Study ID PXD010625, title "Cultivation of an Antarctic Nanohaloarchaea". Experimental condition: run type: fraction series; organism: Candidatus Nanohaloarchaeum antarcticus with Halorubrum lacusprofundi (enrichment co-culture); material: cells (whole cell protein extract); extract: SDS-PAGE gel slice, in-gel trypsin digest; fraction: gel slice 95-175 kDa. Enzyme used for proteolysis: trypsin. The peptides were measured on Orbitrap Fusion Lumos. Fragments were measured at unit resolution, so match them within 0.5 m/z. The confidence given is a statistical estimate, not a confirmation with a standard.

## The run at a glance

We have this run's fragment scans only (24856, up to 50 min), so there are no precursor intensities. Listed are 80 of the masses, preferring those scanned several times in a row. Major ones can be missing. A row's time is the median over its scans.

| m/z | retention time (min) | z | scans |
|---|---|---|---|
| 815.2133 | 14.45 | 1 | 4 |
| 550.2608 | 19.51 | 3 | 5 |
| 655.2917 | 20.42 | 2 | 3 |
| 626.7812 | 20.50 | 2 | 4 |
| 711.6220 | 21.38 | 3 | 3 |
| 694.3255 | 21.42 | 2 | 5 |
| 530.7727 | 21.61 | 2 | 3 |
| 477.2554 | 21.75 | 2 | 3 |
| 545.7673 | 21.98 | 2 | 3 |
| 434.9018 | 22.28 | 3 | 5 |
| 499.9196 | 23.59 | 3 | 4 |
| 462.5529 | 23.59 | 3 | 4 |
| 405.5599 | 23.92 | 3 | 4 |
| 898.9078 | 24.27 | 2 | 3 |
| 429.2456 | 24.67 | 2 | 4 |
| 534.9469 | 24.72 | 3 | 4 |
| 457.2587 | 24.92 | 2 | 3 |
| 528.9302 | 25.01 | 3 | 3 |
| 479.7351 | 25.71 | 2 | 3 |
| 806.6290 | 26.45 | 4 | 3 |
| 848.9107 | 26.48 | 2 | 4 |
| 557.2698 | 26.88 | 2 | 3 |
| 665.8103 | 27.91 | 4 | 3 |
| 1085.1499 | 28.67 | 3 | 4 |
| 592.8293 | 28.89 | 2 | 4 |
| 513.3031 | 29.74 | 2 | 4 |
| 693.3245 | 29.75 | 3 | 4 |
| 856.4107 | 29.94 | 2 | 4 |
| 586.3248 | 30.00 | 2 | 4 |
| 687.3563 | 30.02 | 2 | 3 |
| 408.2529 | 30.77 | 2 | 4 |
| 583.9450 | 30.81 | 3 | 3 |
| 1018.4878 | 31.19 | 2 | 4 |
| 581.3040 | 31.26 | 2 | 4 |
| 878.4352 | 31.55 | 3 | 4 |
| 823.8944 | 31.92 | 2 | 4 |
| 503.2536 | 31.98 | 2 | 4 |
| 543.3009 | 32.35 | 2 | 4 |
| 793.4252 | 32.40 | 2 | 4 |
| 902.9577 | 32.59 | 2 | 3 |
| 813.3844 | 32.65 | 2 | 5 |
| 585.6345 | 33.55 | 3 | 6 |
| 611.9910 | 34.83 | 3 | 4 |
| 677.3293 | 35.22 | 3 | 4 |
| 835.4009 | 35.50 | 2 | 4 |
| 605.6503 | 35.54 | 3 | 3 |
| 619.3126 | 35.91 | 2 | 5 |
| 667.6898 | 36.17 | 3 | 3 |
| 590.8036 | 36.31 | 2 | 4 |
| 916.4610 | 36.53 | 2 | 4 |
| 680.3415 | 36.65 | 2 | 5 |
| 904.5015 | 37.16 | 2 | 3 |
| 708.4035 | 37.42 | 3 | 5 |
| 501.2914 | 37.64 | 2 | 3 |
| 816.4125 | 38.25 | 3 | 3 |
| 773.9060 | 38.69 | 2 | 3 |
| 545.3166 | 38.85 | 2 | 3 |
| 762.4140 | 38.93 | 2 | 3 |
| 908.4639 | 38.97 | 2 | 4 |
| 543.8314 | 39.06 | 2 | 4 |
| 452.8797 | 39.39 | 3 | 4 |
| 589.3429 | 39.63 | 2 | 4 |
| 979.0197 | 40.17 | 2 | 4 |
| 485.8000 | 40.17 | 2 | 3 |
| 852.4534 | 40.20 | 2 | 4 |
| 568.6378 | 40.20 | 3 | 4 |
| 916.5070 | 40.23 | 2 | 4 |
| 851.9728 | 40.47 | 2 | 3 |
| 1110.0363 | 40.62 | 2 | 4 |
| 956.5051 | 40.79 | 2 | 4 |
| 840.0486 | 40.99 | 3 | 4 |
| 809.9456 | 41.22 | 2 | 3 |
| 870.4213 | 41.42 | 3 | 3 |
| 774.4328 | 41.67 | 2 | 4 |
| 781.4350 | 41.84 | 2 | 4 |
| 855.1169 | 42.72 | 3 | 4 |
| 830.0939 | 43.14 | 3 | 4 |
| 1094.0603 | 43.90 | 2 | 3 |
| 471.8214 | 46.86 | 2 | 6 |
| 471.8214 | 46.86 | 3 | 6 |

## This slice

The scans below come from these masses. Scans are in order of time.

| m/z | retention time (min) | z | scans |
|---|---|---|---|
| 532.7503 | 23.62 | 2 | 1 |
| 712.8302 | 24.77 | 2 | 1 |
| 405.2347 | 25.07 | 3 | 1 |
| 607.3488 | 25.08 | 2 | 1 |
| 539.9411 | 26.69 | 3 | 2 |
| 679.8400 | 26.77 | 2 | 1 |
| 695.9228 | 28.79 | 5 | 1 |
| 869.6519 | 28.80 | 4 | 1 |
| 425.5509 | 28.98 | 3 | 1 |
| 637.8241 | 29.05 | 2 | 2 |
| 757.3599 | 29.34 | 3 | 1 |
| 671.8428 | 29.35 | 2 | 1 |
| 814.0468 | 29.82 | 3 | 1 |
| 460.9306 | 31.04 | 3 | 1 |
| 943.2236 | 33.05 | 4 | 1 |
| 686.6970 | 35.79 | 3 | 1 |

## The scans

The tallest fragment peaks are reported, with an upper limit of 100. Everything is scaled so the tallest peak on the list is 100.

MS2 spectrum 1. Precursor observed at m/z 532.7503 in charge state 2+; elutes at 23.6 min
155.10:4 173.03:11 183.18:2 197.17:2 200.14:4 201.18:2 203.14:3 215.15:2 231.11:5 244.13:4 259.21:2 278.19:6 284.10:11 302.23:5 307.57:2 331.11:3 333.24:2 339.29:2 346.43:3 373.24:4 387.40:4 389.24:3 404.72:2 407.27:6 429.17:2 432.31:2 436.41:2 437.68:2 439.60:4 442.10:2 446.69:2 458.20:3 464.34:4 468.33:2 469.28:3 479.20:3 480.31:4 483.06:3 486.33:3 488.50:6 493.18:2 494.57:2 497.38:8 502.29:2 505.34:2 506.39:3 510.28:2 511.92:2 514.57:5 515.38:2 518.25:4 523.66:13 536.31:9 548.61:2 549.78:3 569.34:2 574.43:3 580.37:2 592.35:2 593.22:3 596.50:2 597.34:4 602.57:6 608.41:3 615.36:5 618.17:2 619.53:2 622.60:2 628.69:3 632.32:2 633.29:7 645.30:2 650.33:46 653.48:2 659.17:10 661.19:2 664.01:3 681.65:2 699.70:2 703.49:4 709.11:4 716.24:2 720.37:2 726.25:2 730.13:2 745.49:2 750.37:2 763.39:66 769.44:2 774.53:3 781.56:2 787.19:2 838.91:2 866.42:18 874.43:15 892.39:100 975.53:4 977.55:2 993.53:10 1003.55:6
Annotated peaks: 155.10 (b2-H2O); 173.03 (b2); 278.19 (y2); 284.10 (b3-H2O); 302.23 (b3); 389.24 (y3-H2O); 407.27 (y3); 497.38 (y8++); 518.25 (y4-H2O); 523.66 (precursor-H2O++); 536.31 (y4); 632.32 (y5-H2O); 633.29 (y5-NH3); 650.33 (y5); 745.49 (y6-H2O); 763.39 (y6); 874.43 (y7-H2O); 892.39 (y7); 975.53 (y8-H2O); 993.53 (y8)
Best hit: ATEINEEMK, probability 98%

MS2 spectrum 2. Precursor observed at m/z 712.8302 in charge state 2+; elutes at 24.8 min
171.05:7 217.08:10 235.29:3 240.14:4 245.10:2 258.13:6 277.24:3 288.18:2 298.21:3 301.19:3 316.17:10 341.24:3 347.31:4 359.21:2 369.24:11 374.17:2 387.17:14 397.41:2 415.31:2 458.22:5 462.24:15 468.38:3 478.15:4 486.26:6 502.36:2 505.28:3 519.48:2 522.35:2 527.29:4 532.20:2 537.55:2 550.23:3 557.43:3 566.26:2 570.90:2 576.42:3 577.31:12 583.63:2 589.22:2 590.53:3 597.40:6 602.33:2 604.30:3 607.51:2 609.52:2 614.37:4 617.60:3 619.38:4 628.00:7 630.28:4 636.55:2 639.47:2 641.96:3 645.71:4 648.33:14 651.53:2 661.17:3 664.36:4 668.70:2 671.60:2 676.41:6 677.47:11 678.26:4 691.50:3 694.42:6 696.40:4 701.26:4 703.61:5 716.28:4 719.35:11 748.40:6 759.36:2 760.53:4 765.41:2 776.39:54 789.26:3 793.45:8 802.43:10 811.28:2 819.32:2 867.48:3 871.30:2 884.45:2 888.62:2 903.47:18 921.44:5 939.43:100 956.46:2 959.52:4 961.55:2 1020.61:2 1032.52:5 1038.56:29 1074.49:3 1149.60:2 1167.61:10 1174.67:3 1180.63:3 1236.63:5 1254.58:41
Annotated peaks: 171.05 (b2); 240.14 (b3-H2O); 359.21 (a4); 369.24 (b4-H2O); 387.17 (b4); 458.22 (a5); 462.24 (y4); 486.26 (b5); 577.31 (y5); 630.28 (y6-H2O); 648.33 (y6); 677.47 (y13++); 719.35 (y7); 776.39 (y8); 921.44 (y9-H2O); 939.43 (y9); 1038.56 (y10); 1167.61 (y11); 1236.63 (y12-H2O); 1254.58 (y12)
Best hit: AVSEVYGAADGEEK, probability 99%

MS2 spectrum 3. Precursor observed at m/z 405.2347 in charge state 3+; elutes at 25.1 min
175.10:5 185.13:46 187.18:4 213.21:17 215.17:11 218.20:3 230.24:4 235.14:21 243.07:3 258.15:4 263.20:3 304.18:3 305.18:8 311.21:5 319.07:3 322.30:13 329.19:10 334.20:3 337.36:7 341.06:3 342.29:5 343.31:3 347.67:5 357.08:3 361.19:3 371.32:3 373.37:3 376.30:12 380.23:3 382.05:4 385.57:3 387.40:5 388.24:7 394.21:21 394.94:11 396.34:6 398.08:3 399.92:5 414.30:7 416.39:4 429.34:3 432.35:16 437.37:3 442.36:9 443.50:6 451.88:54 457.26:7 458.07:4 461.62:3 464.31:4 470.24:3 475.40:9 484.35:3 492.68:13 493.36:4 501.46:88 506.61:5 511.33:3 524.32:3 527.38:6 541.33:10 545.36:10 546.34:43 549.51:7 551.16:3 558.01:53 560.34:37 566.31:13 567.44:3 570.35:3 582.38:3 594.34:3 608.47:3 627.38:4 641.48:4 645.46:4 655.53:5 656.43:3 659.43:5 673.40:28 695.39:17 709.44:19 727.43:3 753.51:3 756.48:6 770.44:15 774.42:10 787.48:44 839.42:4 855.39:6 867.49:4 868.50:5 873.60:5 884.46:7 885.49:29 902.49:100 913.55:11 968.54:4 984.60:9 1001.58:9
Annotated peaks: 185.13 (a2); 213.21 (b2); 258.15 (y2-H2O); 394.21 (y6++); 414.30 (y3-H2O); 432.35 (y3); 451.88 (y7++); 501.46 (y8++); 541.33 (b5); 558.01 (y9++); 560.34 (y4); 673.40 (y5); 770.44 (y6-NH3); 787.48 (y6); 885.49 (y7-NH3); 902.49 (y7); 1001.58 (y8)
Best hit: VLVDNLQREK, probability 99%

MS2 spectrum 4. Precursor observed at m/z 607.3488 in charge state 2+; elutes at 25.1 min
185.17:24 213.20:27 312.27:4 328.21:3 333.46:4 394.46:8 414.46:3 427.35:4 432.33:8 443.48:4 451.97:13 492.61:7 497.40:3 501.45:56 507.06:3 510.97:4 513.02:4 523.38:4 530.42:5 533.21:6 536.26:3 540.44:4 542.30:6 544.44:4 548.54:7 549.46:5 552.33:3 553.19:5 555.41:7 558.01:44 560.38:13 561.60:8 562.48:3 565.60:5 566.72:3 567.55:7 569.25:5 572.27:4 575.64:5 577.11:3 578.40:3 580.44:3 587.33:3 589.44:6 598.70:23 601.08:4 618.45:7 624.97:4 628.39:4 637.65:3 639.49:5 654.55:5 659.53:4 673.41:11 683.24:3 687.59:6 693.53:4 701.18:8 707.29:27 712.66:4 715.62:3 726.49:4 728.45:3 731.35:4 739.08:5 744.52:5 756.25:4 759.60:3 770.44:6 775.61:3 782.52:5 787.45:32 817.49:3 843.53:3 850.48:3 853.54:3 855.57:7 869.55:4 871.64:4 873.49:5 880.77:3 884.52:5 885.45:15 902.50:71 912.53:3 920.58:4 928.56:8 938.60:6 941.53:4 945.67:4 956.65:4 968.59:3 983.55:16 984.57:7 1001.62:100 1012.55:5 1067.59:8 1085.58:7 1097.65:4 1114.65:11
The same neutral mass as scan 3, in a different charge state and at about the same time. The peaks in common include that scan's y4, y5, y6, y7, y7++, y8, y8++ and y9++.
Annotated peaks: 185.17 (a2); 213.20 (b2); 312.27 (b3); 427.35 (b4); 432.33 (y3); 451.97 (y7++); 501.45 (y8++); 523.38 (b5-H2O); 542.30 (y4-H2O); 558.01 (y9++); 560.38 (y4); 598.70 (precursor-H2O++); 673.41 (y5); 770.44 (y6-NH3); 782.52 (b7); 787.45 (y6); 884.52 (y7-H2O); 885.45 (y7-NH3); 902.50 (y7); 920.58 (b8-H2O); 938.60 (b8); 983.55 (y8-H2O); 1001.62 (y8); 1067.59 (b9); 1097.65 (y9-NH3); 1114.65 (y9)
Best hit: VLVDNLQREK, probability 99%

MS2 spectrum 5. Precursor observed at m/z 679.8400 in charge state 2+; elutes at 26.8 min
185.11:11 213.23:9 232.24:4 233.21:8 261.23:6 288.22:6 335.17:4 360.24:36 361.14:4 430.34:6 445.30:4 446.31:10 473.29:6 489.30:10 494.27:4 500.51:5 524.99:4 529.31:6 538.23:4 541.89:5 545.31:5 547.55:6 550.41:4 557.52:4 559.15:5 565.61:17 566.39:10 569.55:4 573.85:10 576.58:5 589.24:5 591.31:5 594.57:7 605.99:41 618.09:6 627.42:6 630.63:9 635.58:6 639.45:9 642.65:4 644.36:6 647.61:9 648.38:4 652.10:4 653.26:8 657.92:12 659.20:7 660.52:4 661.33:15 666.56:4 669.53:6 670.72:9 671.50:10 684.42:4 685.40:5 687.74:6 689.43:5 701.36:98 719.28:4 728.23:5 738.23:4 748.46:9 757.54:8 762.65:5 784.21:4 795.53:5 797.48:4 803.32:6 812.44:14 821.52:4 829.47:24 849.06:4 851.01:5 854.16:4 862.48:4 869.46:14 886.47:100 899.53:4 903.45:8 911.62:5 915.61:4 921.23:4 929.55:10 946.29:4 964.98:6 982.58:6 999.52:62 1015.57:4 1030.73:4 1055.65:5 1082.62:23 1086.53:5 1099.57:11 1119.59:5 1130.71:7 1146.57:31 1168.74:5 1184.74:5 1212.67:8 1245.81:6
Annotated peaks: 185.11 (a2); 213.23 (b2); 232.24 (y2); 360.24 (b3); 445.30 (a4); 473.29 (b4); 489.30 (y4); 573.85 (y10++); 670.72 (precursor-H2O++); 684.42 (y6-NH3); 701.36 (y6); 812.44 (y7-NH3); 829.47 (y7); 869.46 (y8-NH3); 886.47 (y8); 982.58 (y9-NH3); 999.52 (y9); 1099.57 (a10); 1146.57 (y10); 1184.74 (b11)
Best hit: LVM[+15.9949]IGQPDQEGR, probability 99%

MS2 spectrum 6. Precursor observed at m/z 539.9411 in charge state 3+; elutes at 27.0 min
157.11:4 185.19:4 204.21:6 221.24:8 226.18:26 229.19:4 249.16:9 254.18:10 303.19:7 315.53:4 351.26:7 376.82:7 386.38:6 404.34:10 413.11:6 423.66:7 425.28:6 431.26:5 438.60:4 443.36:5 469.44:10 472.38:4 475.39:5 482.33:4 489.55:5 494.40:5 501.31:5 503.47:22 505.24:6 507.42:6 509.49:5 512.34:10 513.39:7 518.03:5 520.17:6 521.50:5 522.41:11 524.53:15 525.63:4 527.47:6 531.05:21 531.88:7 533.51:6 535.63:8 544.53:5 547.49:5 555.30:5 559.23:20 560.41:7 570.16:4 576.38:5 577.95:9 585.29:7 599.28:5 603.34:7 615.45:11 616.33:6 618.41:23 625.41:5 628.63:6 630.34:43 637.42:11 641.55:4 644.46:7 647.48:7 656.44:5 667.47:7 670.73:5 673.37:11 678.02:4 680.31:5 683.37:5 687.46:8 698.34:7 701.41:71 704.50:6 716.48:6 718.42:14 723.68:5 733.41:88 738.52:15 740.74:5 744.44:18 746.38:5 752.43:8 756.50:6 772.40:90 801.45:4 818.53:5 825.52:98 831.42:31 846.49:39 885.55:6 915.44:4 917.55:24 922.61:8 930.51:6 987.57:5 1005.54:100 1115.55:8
Annotated peaks: 204.21 (y2); 303.19 (y3); 404.34 (y4); 443.36 (b9++); 503.47 (y5); 559.23 (b5); 560.41 (b5 isotope); 618.41 (y6); 630.34 (b6); 673.37 (a7); 683.37 (b7-H2O); 701.41 (b7); 733.41 (y7); 744.44 (a8); 772.40 (b8); 846.49 (y8); 885.55 (b9); 917.55 (y9); 1115.55 (b11)
Best hit: ARESDAAALDDVTVGK, probability 98%

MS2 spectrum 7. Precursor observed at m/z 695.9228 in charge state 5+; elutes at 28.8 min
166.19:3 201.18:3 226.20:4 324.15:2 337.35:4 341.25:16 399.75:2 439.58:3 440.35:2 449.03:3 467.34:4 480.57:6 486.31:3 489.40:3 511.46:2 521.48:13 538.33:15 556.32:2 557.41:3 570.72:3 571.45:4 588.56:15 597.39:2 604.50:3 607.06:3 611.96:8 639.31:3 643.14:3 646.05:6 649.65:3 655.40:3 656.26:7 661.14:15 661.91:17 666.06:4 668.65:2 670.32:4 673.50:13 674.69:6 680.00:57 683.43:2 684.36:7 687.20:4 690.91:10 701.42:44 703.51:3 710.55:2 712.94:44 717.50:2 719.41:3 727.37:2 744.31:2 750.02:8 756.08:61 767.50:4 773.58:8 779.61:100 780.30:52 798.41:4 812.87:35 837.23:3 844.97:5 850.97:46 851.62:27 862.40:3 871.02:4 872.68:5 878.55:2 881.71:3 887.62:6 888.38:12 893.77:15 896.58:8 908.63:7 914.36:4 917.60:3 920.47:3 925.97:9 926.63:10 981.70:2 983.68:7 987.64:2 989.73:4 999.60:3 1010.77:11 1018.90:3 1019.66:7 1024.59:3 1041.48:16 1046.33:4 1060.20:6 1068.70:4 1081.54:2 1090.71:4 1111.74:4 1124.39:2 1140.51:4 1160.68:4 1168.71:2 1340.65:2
Annotated peaks: 467.34 (b4); 521.48 (b9++); 538.33 (b5); 588.56 (y10++); 661.14 (y17+++); 661.91 (b12-H2O++); 680.00 (y18+++); 684.36 (b6-NH3); 701.42 (b6); 712.94 (y19+++); 756.08 (y20+++); 779.61 (y21+++); 798.41 (b7); 812.87 (y22+++); 850.97 (y23+++); 893.77 (b17++ or y24+++); 925.97 (y25+++); 926.63 (b8); 1041.48 (b9); 1068.70 (y19++); 1140.51 (b10); 1168.71 (y21++); 1340.65 (b12)
Best hit: NTHNAYPQDVAEVGFAAERDDSENTNVAERR, probability 99%

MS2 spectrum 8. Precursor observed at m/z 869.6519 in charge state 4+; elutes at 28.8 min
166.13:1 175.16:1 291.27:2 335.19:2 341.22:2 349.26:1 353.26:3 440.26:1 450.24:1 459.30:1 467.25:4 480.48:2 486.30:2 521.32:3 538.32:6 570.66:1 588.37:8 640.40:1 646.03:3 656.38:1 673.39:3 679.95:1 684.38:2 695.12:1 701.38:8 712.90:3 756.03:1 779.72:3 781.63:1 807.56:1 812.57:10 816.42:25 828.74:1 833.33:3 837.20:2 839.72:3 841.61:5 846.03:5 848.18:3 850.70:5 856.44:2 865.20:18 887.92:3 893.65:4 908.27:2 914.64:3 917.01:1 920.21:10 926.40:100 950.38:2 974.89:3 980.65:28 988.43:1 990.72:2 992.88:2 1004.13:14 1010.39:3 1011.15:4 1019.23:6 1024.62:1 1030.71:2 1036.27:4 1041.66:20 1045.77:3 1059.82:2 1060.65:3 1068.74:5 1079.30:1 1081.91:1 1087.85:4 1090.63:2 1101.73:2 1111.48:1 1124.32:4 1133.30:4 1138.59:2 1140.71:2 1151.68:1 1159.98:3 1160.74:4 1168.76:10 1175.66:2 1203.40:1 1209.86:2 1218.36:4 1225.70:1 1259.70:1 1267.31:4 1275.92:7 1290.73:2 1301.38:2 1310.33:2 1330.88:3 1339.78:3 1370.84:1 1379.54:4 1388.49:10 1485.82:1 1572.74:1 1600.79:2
The same neutral mass as scan 7, in a different charge state and at about the same time. The peaks in common include scan 7's b5, b6, b8, b9, y19++, y19+++, y21++ and y22+++.
Annotated peaks: 353.26 (b3); 467.25 (b4); 538.32 (b5); 646.03 (y11++); 673.39 (a6); 684.38 (b6-NH3); 701.38 (b6); 712.90 (y19+++); 812.57 (y22+++); 846.03 (y14++); 865.20 (precursor-H2O++++); 920.21 (y25-H2O+++ or y25-NH3+++); 926.40 (b8); 990.72 (y17++); 1004.13 (y27+++); 1019.23 (y18++); 1041.66 (b9); 1068.74 (y19++); 1133.30 (y20++); 1168.76 (y21++); 1218.36 (y22++); 1275.92 (y23++); 1290.73 (y11); 1339.78 (y24++); 1388.49 (y25++)
Best hit: NTHNAYPQDVAEVGFAAERDDSENTNVAERR, probability 99%

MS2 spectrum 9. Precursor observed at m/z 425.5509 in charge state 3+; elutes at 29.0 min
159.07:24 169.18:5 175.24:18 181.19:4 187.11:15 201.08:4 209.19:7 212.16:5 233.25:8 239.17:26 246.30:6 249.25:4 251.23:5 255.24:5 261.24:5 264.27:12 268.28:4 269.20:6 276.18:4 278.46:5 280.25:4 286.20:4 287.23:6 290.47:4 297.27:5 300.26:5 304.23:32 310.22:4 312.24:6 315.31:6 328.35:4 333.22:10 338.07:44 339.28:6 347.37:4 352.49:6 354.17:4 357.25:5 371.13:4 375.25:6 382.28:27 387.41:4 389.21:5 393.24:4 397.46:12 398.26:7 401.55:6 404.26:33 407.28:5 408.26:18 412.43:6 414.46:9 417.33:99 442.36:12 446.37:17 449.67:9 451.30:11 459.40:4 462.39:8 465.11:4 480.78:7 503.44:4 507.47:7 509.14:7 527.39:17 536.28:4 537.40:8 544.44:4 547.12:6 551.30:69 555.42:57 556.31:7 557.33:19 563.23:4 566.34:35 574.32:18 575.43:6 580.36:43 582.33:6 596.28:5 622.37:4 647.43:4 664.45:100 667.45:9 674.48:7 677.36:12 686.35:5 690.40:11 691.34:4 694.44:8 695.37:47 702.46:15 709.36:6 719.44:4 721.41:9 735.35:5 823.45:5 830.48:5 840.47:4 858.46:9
Annotated peaks: 175.24 (y1); 239.17 (b2); 286.20 (y2-H2O); 304.23 (y2); 310.22 (a3); 417.33 (y3); 451.30 (b4); 566.34 (b5); 580.36 (y4); 677.36 (b6-H2O); 695.37 (b6); 709.36 (y5); 858.46 (b7)
Best hit: THVLDEYLER, probability 99%

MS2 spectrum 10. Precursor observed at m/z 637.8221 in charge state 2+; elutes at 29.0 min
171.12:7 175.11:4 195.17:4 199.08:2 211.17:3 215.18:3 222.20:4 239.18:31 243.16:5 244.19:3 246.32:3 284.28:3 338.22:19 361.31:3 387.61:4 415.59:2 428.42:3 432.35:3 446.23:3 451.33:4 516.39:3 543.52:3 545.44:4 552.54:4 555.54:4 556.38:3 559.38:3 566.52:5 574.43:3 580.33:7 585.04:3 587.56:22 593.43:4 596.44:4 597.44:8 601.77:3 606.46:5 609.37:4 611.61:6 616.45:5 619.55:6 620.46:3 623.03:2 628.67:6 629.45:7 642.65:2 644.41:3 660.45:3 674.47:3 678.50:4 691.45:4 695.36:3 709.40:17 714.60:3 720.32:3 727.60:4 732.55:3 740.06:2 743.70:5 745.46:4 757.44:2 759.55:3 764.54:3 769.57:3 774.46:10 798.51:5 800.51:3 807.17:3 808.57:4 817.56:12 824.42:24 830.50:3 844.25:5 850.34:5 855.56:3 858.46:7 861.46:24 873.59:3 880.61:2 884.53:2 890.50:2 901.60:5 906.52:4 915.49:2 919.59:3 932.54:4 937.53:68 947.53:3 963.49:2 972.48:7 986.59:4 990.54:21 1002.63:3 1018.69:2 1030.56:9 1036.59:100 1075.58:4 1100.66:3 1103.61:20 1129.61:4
The same neutral mass as scan 9, in a different charge state and at about the same time. The peaks in common include that scan's b2, b4, b6, b7, y1, y4 and y5.
Annotated peaks: 175.11 (y1); 211.17 (a2); 239.18 (b2); 338.22 (b3); 451.33 (b4); 580.33 (y4); 587.56 (y9++); 691.45 (y5-H2O); 695.36 (b6); 709.40 (y5); 824.42 (y6); 858.46 (b7); 919.59 (y7-H2O); 937.53 (y7); 1036.59 (y8); 1100.66 (b9)
Best hit: THVLDEYLER, probability 99%

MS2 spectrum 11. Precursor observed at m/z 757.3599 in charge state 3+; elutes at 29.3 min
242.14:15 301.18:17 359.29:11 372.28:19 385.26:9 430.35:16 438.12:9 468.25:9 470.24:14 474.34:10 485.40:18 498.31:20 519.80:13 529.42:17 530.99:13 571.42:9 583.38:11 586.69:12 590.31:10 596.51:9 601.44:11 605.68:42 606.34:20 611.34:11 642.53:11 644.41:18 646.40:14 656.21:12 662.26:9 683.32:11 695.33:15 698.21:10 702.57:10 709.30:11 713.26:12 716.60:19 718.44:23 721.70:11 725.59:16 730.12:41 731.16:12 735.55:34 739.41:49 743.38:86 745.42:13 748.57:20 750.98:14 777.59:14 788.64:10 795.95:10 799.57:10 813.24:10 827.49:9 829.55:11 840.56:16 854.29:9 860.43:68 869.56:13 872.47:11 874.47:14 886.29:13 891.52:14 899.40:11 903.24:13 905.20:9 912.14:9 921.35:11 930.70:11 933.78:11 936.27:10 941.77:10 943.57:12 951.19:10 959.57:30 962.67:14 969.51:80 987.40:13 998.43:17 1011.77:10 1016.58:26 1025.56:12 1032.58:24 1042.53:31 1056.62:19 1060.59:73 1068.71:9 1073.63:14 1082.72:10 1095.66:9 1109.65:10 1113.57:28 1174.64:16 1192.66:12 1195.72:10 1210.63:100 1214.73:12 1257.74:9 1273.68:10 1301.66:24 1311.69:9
Annotated peaks: 242.14 (b5++); 301.18 (a3); 359.29 (y3); 474.34 (y4); 530.99 (b10++); 605.68 (y12++); 646.40 (y6); 743.38 (y7); 745.42 (b7); 813.24 (y16++ or b16++); 860.43 (b8); 872.47 (y8); 959.57 (b9); 969.51 (y9); 1032.58 (a10); 1042.53 (b10-H2O); 1056.62 (y10); 1060.59 (b10); 1113.57 (y11); 1210.63 (y12); 1301.66 (b13); 1311.69 (y13)
Best hit: GRDGPYVDVTPGSPEPGDDALR, probability 99%

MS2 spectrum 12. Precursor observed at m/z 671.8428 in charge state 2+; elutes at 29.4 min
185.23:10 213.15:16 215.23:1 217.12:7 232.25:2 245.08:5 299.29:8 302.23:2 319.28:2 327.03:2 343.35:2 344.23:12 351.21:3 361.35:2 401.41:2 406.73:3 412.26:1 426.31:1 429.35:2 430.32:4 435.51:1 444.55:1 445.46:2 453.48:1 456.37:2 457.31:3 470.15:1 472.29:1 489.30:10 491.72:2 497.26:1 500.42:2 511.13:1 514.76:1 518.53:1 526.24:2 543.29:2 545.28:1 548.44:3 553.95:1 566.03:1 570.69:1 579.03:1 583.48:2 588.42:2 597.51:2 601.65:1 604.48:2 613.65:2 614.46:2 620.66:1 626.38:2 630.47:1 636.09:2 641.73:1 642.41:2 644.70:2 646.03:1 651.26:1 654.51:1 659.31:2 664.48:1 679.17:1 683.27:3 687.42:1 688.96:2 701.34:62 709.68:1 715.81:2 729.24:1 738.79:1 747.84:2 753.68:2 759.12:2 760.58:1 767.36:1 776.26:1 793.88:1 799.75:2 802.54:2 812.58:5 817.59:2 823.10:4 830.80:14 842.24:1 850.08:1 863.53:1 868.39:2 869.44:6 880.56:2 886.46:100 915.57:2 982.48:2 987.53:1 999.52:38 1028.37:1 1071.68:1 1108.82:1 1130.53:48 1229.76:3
Against scan 5, the neutral mass is about 15.99 Da lighter. Shared peaks include that scan's b2, y4, y6, y8 and y9. Shifted by that mass: that scan's b3 to 344.23, b4 to 457.31, y10 to 1130.53.
Annotated peaks: 185.23 (a2); 213.15 (b2); 344.23 (b3); 351.21 (y6++); 429.35 (a4); 457.31 (b4); 489.30 (y4); 500.42 (y9++); 614.46 (a6); 642.41 (b6); 683.27 (y6-H2O); 701.34 (y6); 868.39 (y8-H2O); 869.44 (y8-NH3); 886.46 (y8); 999.52 (y9); 1130.53 (y10); 1229.76 (y11)
Best hit: LVMIGQPDQEGR, probability 99%

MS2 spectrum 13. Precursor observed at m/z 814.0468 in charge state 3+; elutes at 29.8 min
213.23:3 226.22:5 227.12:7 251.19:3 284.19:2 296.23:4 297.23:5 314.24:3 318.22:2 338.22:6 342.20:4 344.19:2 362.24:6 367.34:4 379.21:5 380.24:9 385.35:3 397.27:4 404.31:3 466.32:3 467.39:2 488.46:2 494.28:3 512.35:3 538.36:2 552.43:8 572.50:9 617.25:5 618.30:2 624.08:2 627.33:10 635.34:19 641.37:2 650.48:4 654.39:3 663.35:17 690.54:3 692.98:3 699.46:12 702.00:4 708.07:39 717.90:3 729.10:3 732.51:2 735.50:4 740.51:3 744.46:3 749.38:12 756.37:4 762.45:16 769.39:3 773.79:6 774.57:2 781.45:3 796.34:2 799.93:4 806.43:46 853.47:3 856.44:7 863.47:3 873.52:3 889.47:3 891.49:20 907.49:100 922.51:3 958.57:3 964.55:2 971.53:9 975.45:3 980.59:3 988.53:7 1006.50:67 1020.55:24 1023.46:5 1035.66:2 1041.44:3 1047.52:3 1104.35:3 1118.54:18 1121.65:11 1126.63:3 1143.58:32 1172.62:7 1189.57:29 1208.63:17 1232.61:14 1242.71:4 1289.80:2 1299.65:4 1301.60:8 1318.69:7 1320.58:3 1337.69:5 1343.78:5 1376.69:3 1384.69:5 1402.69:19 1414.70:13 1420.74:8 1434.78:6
Annotated peaks: 251.19 (b2); 338.22 (y2); 362.24 (b3-H2O); 380.24 (b3); 538.36 (y4); 635.34 (y5); 663.35 (b6); 717.90 (y13++); 744.46 (b7-H2O); 749.38 (y6); 762.45 (b7); 806.43 (y7); 891.49 (b8); 907.49 (y8); 988.53 (b9-H2O); 1006.50 (b9); 1020.55 (y9); 1121.65 (y10); 1208.63 (y11); 1232.61 (b11); 1301.60 (b12-H2O); 1337.69 (y12); 1402.69 (b13-H2O); 1420.74 (b13); 1434.78 (y13)
Best hit: HLEPGEVEDPESTITGNPAEYR, probability 99%

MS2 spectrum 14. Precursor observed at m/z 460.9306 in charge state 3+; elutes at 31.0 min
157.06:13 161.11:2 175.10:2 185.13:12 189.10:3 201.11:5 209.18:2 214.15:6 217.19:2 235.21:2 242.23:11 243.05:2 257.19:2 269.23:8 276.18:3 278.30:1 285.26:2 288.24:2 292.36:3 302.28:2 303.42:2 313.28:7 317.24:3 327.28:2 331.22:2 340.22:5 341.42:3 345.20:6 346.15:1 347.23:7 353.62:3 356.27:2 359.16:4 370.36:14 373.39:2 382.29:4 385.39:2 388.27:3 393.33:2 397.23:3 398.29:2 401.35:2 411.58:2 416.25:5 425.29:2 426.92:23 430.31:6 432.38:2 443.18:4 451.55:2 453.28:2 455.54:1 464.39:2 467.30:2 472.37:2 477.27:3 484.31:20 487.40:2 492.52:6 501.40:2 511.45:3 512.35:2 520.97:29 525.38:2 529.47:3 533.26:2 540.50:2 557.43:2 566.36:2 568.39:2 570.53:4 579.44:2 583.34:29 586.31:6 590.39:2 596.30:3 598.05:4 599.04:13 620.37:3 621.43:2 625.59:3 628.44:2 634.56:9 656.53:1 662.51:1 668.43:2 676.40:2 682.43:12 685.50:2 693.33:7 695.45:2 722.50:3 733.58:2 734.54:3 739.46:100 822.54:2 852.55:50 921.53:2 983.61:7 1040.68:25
Annotated peaks: 157.06 (y1-H2O or a2); 175.10 (y1); 185.13 (b2); 214.15 (a3); 242.23 (b3); 276.18 (y2); 347.23 (y3); 370.36 (y7++); 426.92 (y8++); 484.31 (y4); 492.52 (y9++); 520.97 (y10++); 570.53 (y11++); 583.34 (y5); 599.04 (y12++); 634.56 (y13++); 682.43 (y6); 739.46 (y7); 852.55 (y8); 983.61 (y9); 1040.68 (y10)
Best hit: LAGVGMLGVVHATR, probability 99%

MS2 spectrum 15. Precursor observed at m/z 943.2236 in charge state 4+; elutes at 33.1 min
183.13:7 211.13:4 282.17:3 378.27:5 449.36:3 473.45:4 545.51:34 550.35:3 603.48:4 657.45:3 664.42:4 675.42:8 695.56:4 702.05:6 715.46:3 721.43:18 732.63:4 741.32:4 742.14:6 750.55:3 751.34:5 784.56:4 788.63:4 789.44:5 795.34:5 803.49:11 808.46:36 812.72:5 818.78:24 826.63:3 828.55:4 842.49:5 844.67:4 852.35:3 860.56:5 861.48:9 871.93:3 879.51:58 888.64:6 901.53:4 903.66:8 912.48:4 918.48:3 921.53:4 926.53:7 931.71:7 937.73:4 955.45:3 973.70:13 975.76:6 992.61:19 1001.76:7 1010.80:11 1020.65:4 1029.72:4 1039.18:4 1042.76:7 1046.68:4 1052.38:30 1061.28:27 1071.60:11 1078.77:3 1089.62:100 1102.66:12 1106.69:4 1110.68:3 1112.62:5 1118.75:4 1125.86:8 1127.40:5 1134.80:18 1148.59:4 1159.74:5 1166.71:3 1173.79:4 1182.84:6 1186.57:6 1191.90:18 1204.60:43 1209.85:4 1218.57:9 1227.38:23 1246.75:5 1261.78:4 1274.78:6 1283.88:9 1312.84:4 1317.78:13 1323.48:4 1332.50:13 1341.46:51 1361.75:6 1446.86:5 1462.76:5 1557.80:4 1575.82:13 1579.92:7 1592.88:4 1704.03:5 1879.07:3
Annotated peaks: 378.27 (y4); 449.36 (y5); 545.51 (y12++); 550.35 (y6); 657.45 (b7-H2O); 664.42 (y7); 675.42 (b7); 721.43 (y8); 803.49 (b8); 808.46 (y9); 818.78 (b25+++); 860.56 (b9); 861.48 (y10-H2O); 879.51 (y10); 931.71 (b19++); 973.70 (b10); 992.61 (y11); 1010.80 (b21++); 1052.38 (b22-H2O++); 1061.28 (b22++); 1071.60 (y12-H2O); 1089.62 (y12); 1102.66 (b11); 1125.86 (b23-H2O++ or b35-H2O+++); 1134.80 (b23++); 1159.74 (b12); 1191.90 (b24++); 1204.60 (y13); 1227.38 (b25++); 1246.75 (b13); 1283.88 (b26++); 1317.78 (y14); 1332.50 (b27-H2O++); 1341.46 (b27++); 1361.75 (b14); 1462.76 (b15); 1575.82 (b16); 1704.03 (b17)
Best hit: AKTSTSVQGLEGSDTLKGTSATFNALDPIASGNTASGSK, probability 99%

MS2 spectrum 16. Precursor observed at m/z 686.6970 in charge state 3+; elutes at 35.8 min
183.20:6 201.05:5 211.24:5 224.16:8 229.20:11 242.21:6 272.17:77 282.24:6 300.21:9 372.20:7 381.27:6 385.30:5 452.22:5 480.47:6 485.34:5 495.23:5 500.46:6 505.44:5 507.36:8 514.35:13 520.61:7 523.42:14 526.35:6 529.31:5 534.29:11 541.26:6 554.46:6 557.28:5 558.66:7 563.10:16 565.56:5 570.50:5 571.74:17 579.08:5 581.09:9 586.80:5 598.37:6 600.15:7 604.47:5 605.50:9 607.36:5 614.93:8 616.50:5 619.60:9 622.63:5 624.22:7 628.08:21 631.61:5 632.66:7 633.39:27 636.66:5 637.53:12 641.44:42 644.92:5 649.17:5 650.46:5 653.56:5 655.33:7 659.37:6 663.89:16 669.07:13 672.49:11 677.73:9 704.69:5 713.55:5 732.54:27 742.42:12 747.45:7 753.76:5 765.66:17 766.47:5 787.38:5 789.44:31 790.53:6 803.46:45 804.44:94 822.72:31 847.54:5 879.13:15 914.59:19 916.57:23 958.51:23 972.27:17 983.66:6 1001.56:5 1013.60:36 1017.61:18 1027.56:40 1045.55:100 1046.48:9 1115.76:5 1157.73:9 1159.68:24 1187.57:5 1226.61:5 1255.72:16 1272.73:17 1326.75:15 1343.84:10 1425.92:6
Annotated peaks: 242.21 (a2); 272.17 (y2); 381.27 (b3-NH3); 507.36 (y9++); 514.35 (b9-H2O++); 523.42 (b9++); 526.35 (b4); 534.29 (y4); 571.74 (b10++); 619.60 (b11-H2O++ or y12-NH3++); 628.08 (y12++); 633.39 (y5); 641.44 (b5); 663.89 (b12++); 713.55 (b13++); 732.54 (y6); 787.38 (b6-NH3); 803.46 (y7); 804.44 (b6); 916.57 (y8); 958.51 (b8); 1013.60 (y9); 1027.56 (b9-H2O); 1045.55 (b9); 1046.48 (b9 isotope); 1157.73 (y11); 1255.72 (b11); 1326.75 (b12); 1425.92 (b13)
Best hit: RLQQDYPGSPIAVVFDPR, probability 99%

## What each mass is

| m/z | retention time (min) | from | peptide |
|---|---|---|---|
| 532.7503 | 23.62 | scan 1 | ATEINEEMK |
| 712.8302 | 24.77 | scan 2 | AVSEVYGAADGEEK |
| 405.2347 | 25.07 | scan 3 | VLVDNLQREK |
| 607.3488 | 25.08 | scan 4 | VLVDNLQREK |
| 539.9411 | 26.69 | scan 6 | ARESDAAALDDVTVGK |
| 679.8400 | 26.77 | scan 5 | LVM[+15.9949]IGQPDQEGR |
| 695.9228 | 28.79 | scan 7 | NTHNAYPQDVAEVGFAAERDDSENTNVAERR |
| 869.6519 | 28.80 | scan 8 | NTHNAYPQDVAEVGFAAERDDSENTNVAERR |
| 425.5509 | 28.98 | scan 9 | THVLDEYLER |
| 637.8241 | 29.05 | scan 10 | THVLDEYLER |
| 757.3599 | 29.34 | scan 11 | GRDGPYVDVTPGSPEPGDDALR |
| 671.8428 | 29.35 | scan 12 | LVMIGQPDQEGR |
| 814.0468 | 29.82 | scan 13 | HLEPGEVEDPESTITGNPAEYR |
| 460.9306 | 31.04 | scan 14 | LAGVGMLGVVHATR |
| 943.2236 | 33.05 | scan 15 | AKTSTSVQGLEGSDTLKGTSATFNALDPIASGNTASGSK |
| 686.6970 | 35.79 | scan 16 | RLQQDYPGSPIAVVFDPR |